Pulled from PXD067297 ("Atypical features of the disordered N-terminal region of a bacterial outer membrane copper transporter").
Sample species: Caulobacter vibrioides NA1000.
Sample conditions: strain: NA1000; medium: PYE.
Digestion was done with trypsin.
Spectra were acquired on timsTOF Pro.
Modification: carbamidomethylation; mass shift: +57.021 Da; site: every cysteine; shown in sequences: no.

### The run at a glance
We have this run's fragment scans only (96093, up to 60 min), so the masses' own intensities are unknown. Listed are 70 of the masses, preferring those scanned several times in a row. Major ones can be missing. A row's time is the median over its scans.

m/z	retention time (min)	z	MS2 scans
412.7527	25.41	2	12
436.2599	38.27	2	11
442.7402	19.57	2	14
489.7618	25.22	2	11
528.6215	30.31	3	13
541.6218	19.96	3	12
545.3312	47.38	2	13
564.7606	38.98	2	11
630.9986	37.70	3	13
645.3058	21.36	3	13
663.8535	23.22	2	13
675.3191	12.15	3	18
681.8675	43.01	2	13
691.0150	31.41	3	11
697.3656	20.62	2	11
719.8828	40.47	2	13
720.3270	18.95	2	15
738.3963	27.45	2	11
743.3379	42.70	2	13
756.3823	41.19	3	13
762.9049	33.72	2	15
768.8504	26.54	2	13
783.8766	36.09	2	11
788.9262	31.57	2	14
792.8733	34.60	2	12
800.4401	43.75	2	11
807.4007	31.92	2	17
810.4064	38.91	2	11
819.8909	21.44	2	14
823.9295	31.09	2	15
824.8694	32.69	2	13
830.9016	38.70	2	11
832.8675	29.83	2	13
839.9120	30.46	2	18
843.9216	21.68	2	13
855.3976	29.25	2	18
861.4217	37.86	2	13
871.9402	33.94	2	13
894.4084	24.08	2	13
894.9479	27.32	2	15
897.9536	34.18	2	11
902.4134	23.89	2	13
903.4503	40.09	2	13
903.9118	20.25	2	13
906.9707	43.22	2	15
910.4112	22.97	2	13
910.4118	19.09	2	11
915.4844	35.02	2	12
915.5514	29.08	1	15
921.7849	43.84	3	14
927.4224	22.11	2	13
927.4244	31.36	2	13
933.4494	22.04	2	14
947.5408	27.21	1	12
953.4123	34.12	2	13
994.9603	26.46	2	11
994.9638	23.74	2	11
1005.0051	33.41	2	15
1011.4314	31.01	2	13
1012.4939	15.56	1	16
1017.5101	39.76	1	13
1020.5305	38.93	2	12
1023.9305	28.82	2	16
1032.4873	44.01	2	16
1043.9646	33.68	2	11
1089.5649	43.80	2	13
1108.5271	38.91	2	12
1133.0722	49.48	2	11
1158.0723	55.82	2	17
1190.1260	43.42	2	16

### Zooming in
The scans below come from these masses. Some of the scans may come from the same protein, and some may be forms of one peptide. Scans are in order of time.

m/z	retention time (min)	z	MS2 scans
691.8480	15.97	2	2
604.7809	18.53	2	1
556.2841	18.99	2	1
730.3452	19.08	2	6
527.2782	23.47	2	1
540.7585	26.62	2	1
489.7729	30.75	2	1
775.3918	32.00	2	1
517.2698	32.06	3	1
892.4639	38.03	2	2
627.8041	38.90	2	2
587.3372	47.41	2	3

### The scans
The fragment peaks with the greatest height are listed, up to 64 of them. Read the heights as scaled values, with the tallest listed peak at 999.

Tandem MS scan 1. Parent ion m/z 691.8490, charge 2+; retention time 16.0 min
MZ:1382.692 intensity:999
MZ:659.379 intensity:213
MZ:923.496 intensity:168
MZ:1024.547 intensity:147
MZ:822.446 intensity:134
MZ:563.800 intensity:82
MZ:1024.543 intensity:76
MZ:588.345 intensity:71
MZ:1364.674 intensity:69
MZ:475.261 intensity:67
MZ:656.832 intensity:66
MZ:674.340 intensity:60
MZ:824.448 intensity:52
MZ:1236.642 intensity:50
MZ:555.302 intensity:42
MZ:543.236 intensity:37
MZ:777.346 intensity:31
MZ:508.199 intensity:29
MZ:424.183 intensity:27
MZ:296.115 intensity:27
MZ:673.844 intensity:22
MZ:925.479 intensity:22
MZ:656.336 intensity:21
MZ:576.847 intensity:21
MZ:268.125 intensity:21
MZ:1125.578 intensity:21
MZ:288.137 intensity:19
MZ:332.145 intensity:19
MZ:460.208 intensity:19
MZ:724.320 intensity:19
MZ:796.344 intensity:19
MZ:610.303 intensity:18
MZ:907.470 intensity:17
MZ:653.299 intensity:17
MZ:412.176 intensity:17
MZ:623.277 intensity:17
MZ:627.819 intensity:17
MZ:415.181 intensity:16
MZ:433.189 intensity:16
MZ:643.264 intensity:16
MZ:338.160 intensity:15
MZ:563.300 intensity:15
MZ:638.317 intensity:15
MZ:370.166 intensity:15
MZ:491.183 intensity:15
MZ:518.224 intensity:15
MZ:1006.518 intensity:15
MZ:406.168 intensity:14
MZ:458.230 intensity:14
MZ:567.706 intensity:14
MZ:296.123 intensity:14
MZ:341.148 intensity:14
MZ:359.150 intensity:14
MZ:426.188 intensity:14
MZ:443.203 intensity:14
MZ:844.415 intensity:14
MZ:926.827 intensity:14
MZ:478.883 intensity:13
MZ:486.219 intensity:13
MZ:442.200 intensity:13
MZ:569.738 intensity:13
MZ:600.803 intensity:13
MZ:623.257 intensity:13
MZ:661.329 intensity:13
Sequence: AGETTTYALGKDR (0.99)
From: Pirin-like protein CC_1473 (CC_1473, P58113)
Fragment matches: 475.26 [y4] | 588.35 [y5] | 659.38 [y6] | 822.45 [y7] | 923.50 [y8] | 1024.54 [y9] | 1125.58 [y10] | 563.30 [y10^2] | 627.82 [y11^2] | 656.34 [y12^2] | 359.15 [b4] | 460.21 [b5] | 724.32 [b7] | 458.23 [y4-NH3] | 1006.52 [y9-H2O] | 1236.64 [y11-H2O] | 341.15 [b4-H2O] | 442.20 [b5-H2O] | 543.24 [b6-H2O] | 777.35 [b8-H2O] | 1382.69 [precursor] | 332.15 [int ETT] | 433.19 [int ETTT]

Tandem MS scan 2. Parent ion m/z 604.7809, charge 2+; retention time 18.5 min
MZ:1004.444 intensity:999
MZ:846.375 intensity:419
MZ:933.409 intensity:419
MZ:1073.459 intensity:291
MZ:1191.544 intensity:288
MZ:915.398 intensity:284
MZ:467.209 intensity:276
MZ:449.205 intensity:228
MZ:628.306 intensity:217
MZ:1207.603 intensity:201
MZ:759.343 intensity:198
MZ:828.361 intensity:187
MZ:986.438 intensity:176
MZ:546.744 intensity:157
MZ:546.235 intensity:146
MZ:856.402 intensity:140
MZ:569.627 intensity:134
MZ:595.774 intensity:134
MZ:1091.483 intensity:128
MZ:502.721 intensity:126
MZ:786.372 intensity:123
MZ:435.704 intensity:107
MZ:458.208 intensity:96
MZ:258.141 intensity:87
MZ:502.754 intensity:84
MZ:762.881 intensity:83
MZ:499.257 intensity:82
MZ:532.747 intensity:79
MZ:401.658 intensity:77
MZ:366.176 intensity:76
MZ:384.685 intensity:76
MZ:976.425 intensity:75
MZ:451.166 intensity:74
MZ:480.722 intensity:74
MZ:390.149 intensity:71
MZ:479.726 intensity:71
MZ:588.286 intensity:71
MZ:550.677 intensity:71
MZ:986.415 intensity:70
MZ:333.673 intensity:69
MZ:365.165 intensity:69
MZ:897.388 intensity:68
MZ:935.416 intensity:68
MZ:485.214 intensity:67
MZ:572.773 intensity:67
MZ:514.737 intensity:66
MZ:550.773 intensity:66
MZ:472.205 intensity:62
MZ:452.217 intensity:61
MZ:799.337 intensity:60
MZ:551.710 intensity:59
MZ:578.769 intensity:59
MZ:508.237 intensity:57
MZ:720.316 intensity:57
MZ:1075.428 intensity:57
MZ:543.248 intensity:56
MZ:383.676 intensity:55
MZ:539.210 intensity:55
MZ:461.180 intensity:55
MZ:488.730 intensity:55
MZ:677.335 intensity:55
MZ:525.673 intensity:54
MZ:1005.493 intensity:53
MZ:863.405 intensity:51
Sequence: IRNDEMSSASV (0.99)
From: Xanthine dehydrogenase accessory protein XdhC (CCNA_02700, A0A0H3C9S7)
Fragment matches: 499.26 [b4] | 628.31 [b5] | 759.34 [b6] | 846.38 [b7] | 933.41 [b8] | 467.21 [b8^2] | 1004.44 [b9] | 502.72 [b9^2] | 1091.48 [b10] | 546.24 [b10^2] | 258.14 [y3-H2O] | 828.36 [b7-H2O] | 915.40 [b8-H2O] | 458.21 [b8-H2O^2] | 986.44 [b9-H2O] | 1073.46 [b10-H2O] | 595.77 [precursor-H2O^2]

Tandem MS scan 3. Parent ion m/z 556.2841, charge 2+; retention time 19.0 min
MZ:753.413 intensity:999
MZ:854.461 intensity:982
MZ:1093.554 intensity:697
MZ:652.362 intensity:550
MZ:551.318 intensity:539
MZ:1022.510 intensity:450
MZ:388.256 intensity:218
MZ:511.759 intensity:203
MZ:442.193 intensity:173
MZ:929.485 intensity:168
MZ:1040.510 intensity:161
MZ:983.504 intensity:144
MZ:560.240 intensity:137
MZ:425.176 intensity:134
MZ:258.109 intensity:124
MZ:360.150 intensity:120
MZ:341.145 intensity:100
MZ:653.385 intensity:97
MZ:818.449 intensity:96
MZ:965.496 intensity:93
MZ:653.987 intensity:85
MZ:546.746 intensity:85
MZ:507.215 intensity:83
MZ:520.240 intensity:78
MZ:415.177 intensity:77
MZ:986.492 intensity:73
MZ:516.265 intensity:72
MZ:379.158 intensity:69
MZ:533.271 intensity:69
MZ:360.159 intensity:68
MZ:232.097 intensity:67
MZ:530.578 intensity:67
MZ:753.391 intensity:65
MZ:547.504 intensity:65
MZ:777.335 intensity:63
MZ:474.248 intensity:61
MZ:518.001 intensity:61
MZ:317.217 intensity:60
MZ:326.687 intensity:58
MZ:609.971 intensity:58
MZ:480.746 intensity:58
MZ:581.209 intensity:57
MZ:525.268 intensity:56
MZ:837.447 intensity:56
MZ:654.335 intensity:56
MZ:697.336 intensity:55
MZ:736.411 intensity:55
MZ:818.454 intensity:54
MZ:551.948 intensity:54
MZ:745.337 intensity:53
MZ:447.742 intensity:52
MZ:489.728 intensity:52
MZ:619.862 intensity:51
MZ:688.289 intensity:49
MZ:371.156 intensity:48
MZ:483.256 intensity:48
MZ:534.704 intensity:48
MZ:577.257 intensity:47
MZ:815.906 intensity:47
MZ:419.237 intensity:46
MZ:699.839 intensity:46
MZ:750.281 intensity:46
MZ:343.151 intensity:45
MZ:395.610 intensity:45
Compared with scan 1, the neutral mass is about 271.13 Da lighter. Moved by the same mass: that scan's y5 to 317.22 (y3 here), y6 to 388.26 (y4 here), y7 to 551.32 (y5 here), y8 to 652.36 (y6 here), y9 to 753.41 (y7 here).
Sequence: AGETTTYALGK (0.99)
From: Pirin-like protein CC_1473 (CC_1473, P58113)
Fragment matches: 317.22 [y3] | 388.26 [y4] | 551.32 [y5] | 652.36 [y6] | 326.69 [y6^2] | 753.41 [y7] | 854.46 [y8] | 983.50 [y9] | 258.11 [b3] | 965.50 [y9-H2O] | 483.26 [y9-H2O^2] | 1022.51 [y10-H2O] | 511.76 [y10-H2O^2] | 341.15 [b4-H2O] | 442.19 [b5-H2O] | 777.34 [b8-H2O]

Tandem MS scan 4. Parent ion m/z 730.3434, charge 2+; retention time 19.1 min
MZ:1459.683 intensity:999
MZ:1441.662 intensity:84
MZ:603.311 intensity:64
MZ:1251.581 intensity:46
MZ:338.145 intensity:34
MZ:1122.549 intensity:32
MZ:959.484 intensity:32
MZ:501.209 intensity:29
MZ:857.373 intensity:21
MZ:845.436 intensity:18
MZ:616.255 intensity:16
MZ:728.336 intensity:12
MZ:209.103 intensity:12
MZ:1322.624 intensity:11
Sequence: HAEYNLEPETTR (0.99)
From: Pirin-like protein CC_1473 (CC_1473, P58113)
Fragment matches: 603.31 [y5] | 845.44 [y7] | 959.48 [y8] | 1122.55 [y9] | 1251.58 [y10] | 1322.62 [y11] | 209.10 [b2] | 338.15 [b3] | 501.21 [b4] | 728.34 [b6] | 857.37 [b7] | 1459.68 [precursor]

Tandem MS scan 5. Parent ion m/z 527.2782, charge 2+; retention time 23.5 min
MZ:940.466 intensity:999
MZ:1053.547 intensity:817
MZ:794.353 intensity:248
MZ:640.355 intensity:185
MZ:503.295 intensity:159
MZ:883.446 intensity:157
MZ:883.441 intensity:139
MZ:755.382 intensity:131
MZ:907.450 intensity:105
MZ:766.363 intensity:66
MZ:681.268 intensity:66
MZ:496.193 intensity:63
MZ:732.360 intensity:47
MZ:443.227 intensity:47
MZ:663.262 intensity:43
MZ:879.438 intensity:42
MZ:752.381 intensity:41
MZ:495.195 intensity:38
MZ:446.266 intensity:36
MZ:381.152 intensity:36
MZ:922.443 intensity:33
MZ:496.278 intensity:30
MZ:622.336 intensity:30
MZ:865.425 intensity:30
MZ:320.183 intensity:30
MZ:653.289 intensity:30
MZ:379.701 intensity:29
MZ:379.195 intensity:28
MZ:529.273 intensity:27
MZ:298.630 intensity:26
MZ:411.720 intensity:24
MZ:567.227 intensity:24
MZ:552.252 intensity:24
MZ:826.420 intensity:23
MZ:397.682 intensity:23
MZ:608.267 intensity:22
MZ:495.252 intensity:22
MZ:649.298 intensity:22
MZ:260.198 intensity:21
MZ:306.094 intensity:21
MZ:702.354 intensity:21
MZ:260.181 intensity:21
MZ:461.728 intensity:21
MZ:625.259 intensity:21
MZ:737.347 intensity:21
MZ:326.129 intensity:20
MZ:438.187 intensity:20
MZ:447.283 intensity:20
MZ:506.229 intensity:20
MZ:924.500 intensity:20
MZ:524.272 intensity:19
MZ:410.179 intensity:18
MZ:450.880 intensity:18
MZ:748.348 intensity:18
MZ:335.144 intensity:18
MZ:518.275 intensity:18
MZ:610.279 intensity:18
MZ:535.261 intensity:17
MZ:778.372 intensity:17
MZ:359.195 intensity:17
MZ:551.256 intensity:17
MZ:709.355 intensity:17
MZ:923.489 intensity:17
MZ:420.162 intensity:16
Sequence: LGGADHGWLK (0.99)
From: Pirin-like protein CC_1473 (CC_1473, P58113)
Fragment matches: 260.20 [y2] | 503.30 [y4] | 640.36 [y5] | 755.38 [y6] | 826.42 [y7] | 883.44 [y8] | 940.47 [y9] | 551.26 [b6] | 794.35 [b8] | 397.68 [b8^2] | 907.45 [b9] | 865.43 [y8-H2O] | 922.44 [y9-H2O] | 461.73 [y9-H2O^2] | 766.36 [a8] | 518.28 [precursor-H2O^2] | 1053.55 [precursor] | 381.15 [int GADH] | 496.19 [int DHGW]

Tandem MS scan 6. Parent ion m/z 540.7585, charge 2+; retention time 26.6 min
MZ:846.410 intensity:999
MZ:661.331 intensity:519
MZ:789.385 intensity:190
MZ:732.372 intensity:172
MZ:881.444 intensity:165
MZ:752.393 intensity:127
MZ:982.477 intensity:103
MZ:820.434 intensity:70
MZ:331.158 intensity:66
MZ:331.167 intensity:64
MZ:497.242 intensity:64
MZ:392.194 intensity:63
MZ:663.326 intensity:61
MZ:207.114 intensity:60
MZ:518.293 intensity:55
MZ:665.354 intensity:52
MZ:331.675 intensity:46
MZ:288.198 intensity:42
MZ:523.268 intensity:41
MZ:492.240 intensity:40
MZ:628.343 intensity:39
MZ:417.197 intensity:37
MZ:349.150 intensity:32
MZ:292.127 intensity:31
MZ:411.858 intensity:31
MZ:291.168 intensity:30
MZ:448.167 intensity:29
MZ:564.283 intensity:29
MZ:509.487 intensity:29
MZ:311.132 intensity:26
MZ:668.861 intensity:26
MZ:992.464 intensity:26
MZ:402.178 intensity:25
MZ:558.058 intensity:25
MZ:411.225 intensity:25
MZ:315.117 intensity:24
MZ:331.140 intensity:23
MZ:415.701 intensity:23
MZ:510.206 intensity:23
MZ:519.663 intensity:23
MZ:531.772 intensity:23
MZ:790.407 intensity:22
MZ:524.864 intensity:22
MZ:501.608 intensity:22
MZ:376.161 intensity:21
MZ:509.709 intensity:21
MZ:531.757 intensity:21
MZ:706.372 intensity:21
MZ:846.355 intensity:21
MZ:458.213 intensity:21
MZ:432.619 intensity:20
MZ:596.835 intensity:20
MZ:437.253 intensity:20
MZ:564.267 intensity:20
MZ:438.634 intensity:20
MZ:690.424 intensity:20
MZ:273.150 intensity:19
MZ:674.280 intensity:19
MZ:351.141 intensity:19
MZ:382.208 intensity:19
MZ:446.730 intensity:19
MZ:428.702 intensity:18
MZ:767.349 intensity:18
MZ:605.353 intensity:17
Sequence: SFGGAPSWGSK (0.99)
From: Pirin-like protein CC_1473 (CC_1473, P58113)
Fragment matches: 291.17 [y3] | 564.28 [y5] | 661.33 [y6] | 331.17 [y6^2] | 732.37 [y7] | 789.39 [y8] | 846.41 [y9] | 497.24 [y10^2] | 292.13 [b3] | 349.15 [b4] | 331.14 [b4-H2O] | 402.18 [b5-H2O] | 207.11 [a2] | 531.76 [precursor-H2O^2]

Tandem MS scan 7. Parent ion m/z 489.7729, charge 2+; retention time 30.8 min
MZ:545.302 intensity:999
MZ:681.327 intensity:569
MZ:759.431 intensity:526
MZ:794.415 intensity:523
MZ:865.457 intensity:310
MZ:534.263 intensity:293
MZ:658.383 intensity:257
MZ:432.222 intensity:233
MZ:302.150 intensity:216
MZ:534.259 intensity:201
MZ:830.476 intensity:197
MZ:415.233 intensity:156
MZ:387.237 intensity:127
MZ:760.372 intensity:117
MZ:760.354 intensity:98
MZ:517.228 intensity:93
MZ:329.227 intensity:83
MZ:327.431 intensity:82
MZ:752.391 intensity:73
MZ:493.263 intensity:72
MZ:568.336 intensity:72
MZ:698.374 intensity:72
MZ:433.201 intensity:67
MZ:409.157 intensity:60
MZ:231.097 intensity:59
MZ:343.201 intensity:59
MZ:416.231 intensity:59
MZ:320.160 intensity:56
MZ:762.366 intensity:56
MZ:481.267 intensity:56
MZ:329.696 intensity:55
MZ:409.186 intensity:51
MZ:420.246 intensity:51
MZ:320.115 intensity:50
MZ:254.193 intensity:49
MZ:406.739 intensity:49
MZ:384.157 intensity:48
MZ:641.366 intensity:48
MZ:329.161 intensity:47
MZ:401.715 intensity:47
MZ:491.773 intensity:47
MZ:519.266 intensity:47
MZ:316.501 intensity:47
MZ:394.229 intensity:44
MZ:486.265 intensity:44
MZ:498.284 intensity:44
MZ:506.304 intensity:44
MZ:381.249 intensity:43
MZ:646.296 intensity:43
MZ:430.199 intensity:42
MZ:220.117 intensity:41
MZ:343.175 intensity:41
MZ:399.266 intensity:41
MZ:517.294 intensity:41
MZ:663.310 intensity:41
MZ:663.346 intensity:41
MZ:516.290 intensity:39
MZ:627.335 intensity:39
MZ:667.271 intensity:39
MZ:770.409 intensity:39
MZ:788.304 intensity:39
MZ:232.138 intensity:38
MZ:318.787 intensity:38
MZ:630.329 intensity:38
Sequence: IALFSQSGR (0.95)
From: Tryptophan halogenase superfamily protein (CCNA_02371, A0A0H3C9M7)
Fragment matches: 232.14 [y2] | 534.26 [y5] | 681.33 [y6] | 794.42 [y7] | 865.46 [y8] | 302.15 [y3-NH3] | 430.20 [y4-NH3] | 517.23 [y5-NH3] | 663.31 [y6-H2O] | 481.27 [precursor-NH3^2]
Further peaks fit a co-eluting peptide: FATLIAEGR (2+, m/z 489.27): 320.16 [b3] | 432.22 [y4] | 545.30 [y5] | 658.38 [y6] | 759.43 [y7] | 830.48 [y8]

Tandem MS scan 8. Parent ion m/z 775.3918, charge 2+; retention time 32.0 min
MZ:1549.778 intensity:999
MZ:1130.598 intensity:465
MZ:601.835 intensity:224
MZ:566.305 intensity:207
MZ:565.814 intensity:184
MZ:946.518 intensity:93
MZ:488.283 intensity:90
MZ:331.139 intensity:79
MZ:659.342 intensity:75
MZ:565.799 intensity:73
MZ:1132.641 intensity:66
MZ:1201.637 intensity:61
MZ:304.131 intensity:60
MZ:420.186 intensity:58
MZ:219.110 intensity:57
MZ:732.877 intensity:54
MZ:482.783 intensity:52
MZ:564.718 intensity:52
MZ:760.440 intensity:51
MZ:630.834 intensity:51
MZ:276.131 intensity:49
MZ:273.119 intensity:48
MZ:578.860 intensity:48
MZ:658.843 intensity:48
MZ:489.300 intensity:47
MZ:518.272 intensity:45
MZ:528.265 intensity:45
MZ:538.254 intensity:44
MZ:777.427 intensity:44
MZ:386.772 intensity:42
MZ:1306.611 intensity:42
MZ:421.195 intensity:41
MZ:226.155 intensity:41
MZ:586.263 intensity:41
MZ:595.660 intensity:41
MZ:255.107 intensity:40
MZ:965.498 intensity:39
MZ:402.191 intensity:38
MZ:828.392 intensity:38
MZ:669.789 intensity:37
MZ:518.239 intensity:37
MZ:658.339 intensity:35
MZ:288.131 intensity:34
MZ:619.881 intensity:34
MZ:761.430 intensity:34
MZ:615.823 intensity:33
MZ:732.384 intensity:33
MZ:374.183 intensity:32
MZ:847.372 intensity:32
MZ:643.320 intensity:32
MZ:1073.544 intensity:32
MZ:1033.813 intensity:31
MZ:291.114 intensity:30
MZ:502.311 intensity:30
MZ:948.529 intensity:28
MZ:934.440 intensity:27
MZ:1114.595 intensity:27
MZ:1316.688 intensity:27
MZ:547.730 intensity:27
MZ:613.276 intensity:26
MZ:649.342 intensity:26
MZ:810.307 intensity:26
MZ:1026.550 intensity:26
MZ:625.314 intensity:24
Relative to scan 6, the neutral mass is about 469.27 Da heavier. Shifted by that mass, divided by the ion's charge: that scan's y3 to 760.44 (y7 here), y6 to 1130.60 (y10 here), y6^2 to 565.80 (y10^2 here), y7 to 1201.64 (y11 here).
Sequence: SFGGAPSWGSKPFPK (0.99)
From: Pirin-like protein CC_1473 (CC_1473, P58113)
Fragment matches: 488.28 [y4] | 760.44 [y7] | 946.52 [y8] | 1130.60 [y10] | 565.80 [y10^2] | 1201.64 [y11] | 658.34 [y13^2] | 420.19 [b5] | 847.37 [b9] | 1306.61 [b13] | 226.16 [y2-H2O] | 649.34 [y13-H2O^2] | 331.14 [b4-H2O] | 586.26 [b7-H2O] | 1549.78 [precursor] | 643.32 [int PSWGSK] | 658.84 [y13^2+i] | 659.34 [y13^2+2i]

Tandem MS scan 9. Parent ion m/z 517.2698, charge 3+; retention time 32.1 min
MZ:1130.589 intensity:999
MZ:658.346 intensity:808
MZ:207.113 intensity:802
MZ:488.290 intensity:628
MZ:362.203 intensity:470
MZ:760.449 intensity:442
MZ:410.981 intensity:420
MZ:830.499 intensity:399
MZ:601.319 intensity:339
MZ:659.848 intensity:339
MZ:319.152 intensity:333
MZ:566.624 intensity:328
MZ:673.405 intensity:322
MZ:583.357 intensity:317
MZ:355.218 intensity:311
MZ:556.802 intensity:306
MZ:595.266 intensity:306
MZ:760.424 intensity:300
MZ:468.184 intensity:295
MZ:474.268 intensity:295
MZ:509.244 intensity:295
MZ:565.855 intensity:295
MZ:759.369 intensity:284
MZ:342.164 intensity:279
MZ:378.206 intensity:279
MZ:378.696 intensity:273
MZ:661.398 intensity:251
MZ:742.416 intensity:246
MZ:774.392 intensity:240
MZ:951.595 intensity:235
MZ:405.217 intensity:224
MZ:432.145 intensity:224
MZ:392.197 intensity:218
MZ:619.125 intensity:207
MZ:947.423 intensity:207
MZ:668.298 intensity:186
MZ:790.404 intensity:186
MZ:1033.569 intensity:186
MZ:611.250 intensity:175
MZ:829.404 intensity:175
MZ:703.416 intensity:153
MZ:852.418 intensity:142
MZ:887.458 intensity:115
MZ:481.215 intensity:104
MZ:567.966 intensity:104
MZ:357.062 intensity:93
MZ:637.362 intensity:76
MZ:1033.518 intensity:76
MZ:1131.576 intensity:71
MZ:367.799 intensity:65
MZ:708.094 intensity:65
The same neutral mass as scan 8, in a different charge state and at about the same time. The peaks in common include that scan's y4, y7, y10 and y13^2.
Sequence: SFGGAPSWGSKPFPK (0.90)
From: Pirin-like protein CC_1473 (CC_1473, P58113)
Fragment matches: 488.29 [y4] | 703.42 [y6] | 760.42 [y7] | 1130.59 [y10] | 601.32 [y11^2] | 658.35 [y13^2] | 742.42 [y7-H2O] | 556.80 [y10-H2O^2] | 207.11 [a2]

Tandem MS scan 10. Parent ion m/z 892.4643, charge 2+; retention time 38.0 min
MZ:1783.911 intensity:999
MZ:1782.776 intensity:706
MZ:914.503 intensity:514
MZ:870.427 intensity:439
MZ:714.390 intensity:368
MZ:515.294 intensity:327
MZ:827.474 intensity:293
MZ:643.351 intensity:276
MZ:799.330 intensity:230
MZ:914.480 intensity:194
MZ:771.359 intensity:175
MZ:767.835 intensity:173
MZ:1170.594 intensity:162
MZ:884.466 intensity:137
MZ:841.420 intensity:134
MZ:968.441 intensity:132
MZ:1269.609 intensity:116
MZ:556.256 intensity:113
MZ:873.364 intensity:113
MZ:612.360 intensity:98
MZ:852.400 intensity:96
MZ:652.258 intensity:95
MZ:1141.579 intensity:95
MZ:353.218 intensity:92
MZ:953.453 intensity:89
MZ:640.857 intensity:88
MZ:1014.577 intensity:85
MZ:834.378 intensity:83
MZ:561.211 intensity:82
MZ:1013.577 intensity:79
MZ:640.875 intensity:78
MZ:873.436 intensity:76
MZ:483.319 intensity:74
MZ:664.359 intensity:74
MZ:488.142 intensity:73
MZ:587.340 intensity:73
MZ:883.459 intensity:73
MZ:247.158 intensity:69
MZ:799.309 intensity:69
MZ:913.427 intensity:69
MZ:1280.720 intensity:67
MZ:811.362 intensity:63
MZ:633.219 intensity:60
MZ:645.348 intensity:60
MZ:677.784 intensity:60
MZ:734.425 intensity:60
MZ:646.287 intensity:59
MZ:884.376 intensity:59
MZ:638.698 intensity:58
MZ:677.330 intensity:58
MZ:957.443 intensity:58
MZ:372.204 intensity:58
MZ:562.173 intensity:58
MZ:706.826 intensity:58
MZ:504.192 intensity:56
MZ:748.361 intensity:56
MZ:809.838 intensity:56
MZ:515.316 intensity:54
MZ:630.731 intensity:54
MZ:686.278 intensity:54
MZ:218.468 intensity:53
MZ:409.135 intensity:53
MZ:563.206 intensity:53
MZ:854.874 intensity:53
Sequence: STEADGPLVSLAGAPATAR (0.90)
From: Xanthine dehydrogenase accessory protein XdhC (CCNA_02700, A0A0H3C9S7)
Fragment matches: 515.29 [y5] | 643.35 [y7] | 714.39 [y8] | 827.47 [y9] | 914.50 [y10] | 1013.58 [y11] | 612.36 [y13^2] | 1280.72 [y14] | 640.88 [y14^2] | 504.19 [b5] | 561.21 [b6] | 771.36 [b8] | 870.43 [b9] | 957.44 [b10] | 1141.58 [b12] | 1269.61 [b14] | 852.40 [b9-H2O] | 883.46 [precursor-H2O^2] | 1783.91 [precursor] | 1014.58 [y11+i]

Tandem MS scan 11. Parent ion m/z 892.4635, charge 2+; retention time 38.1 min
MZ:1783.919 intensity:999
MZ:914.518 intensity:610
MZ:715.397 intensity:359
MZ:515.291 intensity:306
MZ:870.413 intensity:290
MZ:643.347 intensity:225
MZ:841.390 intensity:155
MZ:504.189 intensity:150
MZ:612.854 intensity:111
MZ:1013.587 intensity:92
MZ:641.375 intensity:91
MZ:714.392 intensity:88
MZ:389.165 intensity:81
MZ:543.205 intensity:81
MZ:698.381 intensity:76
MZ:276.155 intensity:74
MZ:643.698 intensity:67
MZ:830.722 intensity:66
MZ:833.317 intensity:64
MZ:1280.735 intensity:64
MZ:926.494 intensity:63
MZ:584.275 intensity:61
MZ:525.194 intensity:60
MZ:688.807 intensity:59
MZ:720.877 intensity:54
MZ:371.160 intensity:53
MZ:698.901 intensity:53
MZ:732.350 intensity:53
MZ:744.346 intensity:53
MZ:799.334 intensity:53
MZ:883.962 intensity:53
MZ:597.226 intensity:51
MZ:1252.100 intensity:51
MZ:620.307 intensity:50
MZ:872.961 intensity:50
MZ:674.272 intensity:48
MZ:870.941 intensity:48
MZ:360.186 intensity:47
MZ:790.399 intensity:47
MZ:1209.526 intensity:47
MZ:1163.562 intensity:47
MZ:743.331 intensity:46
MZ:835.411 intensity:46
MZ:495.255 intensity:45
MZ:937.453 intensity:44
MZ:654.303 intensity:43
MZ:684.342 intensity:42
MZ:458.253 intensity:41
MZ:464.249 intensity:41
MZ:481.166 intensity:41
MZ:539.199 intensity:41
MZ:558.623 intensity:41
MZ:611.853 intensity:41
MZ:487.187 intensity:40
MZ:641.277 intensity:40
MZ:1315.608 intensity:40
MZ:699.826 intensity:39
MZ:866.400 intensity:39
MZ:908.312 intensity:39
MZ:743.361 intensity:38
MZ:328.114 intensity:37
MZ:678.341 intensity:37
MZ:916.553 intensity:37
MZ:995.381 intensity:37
Same precursor as scan 10 and at about the same time. Shared peaks include that scan's b5, b9, y5, y7, y8, y10, y11 and y14.
Sequence: STEADGPLVSLAGAPATAR (0.90)
From: Xanthine dehydrogenase accessory protein XdhC (CCNA_02700, A0A0H3C9S7)
Fragment matches: 515.29 [y5] | 643.35 [y7] | 714.39 [y8] | 914.52 [y10] | 1013.59 [y11] | 1280.74 [y14] | 698.38 [y15^2] | 389.17 [b4] | 504.19 [b5] | 870.41 [b9] | 371.16 [b4-H2O] | 543.21 [b6-H2O] | 883.96 [precursor-NH3^2] | 1783.92 [precursor]

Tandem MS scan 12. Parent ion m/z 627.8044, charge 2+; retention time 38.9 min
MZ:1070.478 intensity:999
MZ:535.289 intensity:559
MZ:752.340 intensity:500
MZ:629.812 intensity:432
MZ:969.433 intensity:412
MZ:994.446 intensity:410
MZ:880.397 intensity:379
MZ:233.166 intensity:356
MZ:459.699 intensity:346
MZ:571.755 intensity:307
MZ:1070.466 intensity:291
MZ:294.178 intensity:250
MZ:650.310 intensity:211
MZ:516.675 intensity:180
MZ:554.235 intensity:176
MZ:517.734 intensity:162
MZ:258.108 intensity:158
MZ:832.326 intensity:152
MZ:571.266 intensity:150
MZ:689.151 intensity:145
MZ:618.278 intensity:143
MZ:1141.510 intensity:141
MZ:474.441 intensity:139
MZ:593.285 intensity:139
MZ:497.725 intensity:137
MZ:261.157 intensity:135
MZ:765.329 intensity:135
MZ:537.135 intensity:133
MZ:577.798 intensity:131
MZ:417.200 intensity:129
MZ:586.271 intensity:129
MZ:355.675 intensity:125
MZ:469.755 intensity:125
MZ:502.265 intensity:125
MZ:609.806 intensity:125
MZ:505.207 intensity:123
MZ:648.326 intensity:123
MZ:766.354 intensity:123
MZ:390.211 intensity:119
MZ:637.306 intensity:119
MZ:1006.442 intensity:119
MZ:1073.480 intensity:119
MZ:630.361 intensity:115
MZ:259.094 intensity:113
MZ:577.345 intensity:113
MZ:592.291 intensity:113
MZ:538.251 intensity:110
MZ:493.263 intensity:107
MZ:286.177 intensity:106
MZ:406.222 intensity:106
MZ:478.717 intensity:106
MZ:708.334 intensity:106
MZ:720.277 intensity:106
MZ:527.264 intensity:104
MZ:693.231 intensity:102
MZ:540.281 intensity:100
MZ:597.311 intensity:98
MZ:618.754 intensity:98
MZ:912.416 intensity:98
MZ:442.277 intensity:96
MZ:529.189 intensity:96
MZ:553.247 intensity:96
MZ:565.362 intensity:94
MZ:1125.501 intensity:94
Sequence: LFNQDDDLFK (0.99)
From: Tryptophan halogenase superfamily protein (CCNA_02371, A0A0H3C9M7)
Fragment matches: 294.18 [y2] | 637.31 [y5] | 752.34 [y6] | 880.40 [y7] | 994.45 [y8] | 497.73 [y8^2] | 1141.51 [y9] | 571.27 [y9^2] | 261.16 [b2] | 618.28 [b5] | 233.17 [a2]

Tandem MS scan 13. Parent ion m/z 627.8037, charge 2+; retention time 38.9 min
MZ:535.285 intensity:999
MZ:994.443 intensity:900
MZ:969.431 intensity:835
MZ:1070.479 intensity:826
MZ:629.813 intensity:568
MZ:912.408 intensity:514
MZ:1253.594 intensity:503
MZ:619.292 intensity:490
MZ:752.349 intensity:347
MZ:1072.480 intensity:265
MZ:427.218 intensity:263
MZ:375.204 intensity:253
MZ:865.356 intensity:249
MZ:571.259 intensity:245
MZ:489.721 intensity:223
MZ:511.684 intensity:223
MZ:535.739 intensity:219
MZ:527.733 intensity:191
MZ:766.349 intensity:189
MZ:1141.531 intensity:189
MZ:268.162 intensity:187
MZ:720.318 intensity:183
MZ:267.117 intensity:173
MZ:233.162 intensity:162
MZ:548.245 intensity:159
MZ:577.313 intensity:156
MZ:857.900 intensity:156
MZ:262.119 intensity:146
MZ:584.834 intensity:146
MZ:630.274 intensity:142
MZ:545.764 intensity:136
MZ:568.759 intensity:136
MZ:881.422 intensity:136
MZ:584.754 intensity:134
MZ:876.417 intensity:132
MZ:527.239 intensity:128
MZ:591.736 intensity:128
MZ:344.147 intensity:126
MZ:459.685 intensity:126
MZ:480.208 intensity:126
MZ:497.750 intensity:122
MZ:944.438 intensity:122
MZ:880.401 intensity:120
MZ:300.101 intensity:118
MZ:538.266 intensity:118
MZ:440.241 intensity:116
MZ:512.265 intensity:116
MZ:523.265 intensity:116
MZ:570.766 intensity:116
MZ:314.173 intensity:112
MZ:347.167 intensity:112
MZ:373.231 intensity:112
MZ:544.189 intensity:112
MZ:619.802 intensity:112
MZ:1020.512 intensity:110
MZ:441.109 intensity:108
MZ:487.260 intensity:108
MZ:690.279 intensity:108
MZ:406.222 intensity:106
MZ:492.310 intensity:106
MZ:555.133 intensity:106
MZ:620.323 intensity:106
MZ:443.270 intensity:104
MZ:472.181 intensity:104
The same precursor as scan 12 and at about the same time. The peaks in common include that scan's y6, y7, y8, y9 and y9^2.
Sequence: LFNQDDDLFK (0.90)
From: Tryptophan halogenase superfamily protein (CCNA_02371, A0A0H3C9M7)
Fragment matches: 752.35 [y6] | 880.40 [y7] | 994.44 [y8] | 1141.53 [y9] | 571.26 [y9^2] | 375.20 [b3] | 233.16 [a2] | 619.29 [precursor-NH3^2]

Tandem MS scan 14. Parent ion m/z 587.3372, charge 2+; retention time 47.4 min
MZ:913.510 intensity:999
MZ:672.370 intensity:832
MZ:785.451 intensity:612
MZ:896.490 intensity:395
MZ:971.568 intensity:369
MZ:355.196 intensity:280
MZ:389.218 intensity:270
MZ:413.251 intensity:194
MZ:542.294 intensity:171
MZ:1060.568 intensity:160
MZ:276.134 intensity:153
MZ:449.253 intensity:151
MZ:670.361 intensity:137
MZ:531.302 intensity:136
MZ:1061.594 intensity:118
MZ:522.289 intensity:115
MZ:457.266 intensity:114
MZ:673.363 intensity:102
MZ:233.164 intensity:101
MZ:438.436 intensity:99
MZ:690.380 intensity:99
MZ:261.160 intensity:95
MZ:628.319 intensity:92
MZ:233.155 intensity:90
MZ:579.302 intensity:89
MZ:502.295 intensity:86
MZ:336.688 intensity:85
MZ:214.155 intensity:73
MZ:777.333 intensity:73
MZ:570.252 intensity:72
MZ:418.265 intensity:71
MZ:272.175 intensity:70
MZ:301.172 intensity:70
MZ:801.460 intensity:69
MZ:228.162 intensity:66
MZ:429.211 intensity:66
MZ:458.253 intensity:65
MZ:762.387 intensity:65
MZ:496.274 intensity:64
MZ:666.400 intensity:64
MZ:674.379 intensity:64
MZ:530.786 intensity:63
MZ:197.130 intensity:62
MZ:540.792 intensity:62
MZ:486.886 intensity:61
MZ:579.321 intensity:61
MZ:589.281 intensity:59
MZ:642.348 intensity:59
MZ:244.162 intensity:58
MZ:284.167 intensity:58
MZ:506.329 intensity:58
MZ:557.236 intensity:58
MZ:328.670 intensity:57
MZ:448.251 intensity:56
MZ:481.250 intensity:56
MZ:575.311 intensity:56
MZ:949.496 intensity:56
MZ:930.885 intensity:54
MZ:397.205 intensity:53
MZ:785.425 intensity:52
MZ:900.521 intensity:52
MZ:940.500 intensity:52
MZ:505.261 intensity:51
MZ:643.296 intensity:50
Sequence: IFQIWIEPK (0.99)
From: Pirin-like protein CC_1473 (CC_1473, P58113)
Fragment matches: 244.16 [y2] | 672.37 [y5] | 336.69 [y5^2] | 785.45 [y6] | 913.51 [y7] | 457.27 [y7^2] | 1060.57 [y8] | 530.79 [y8^2] | 261.16 [b2] | 389.22 [b3] | 502.30 [b4] | 801.46 [b6] | 355.20 [y3-H2O] | 896.49 [y7-NH3] | 448.25 [y7-H2O^2] | 522.29 [y8-NH3^2] | 670.36 [b5-H2O] | 233.16 [a2] | 276.13 [int FQ] | 413.25 [int IWI] | 429.21 [int WIE] | 542.29 [int IWIE]

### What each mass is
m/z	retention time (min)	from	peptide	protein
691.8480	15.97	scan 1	AGETTTYALGKDR	CC_1473
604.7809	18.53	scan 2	IRNDEMSSASV	Xanthine dehydrogenase accessory protein XdhC (A0A0H3C9S7)
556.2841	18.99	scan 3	AGETTTYALGK	CC_1473
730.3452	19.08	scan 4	HAEYNLEPETTR	CC_1473
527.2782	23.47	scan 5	LGGADHGWLK	CC_1473
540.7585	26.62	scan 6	SFGGAPSWGSK	CC_1473
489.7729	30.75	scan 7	IALFSQSGR	Tryptophan halogenase superfamily protein (A0A0H3C9M7)
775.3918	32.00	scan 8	SFGGAPSWGSKPFPK	CC_1473
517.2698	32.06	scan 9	SFGGAPSWGSKPFPK	CC_1473
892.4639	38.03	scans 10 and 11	STEADGPLVSLAGAPATAR	Xanthine dehydrogenase accessory protein XdhC (A0A0H3C9S7)
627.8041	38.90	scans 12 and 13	LFNQDDDLFK	Tryptophan halogenase superfamily protein (A0A0H3C9M7)
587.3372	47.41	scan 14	IFQIWIEPK	CC_1473

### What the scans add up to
- Scans 1, 3, 4, 5, 6, 8, 9 and 14: 7 peptides of Pirin-like protein CC_1473 (CC_1473, P58113). These scans cover residues 10-19, 101-136 and 172-184 of its 232 residues.
- Scans 2, 10 and 11: 2 peptides of Xanthine dehydrogenase accessory protein XdhC (CCNA_02700, A0A0H3C9S7). These scans cover residues 141-159 and 328-338 of its 338 residues.
- Scans 7, 12 and 13: 2 peptides of Tryptophan halogenase superfamily protein (CCNA_02371, A0A0H3C9M7). These scans cover residues 420-438 of its 504 residues.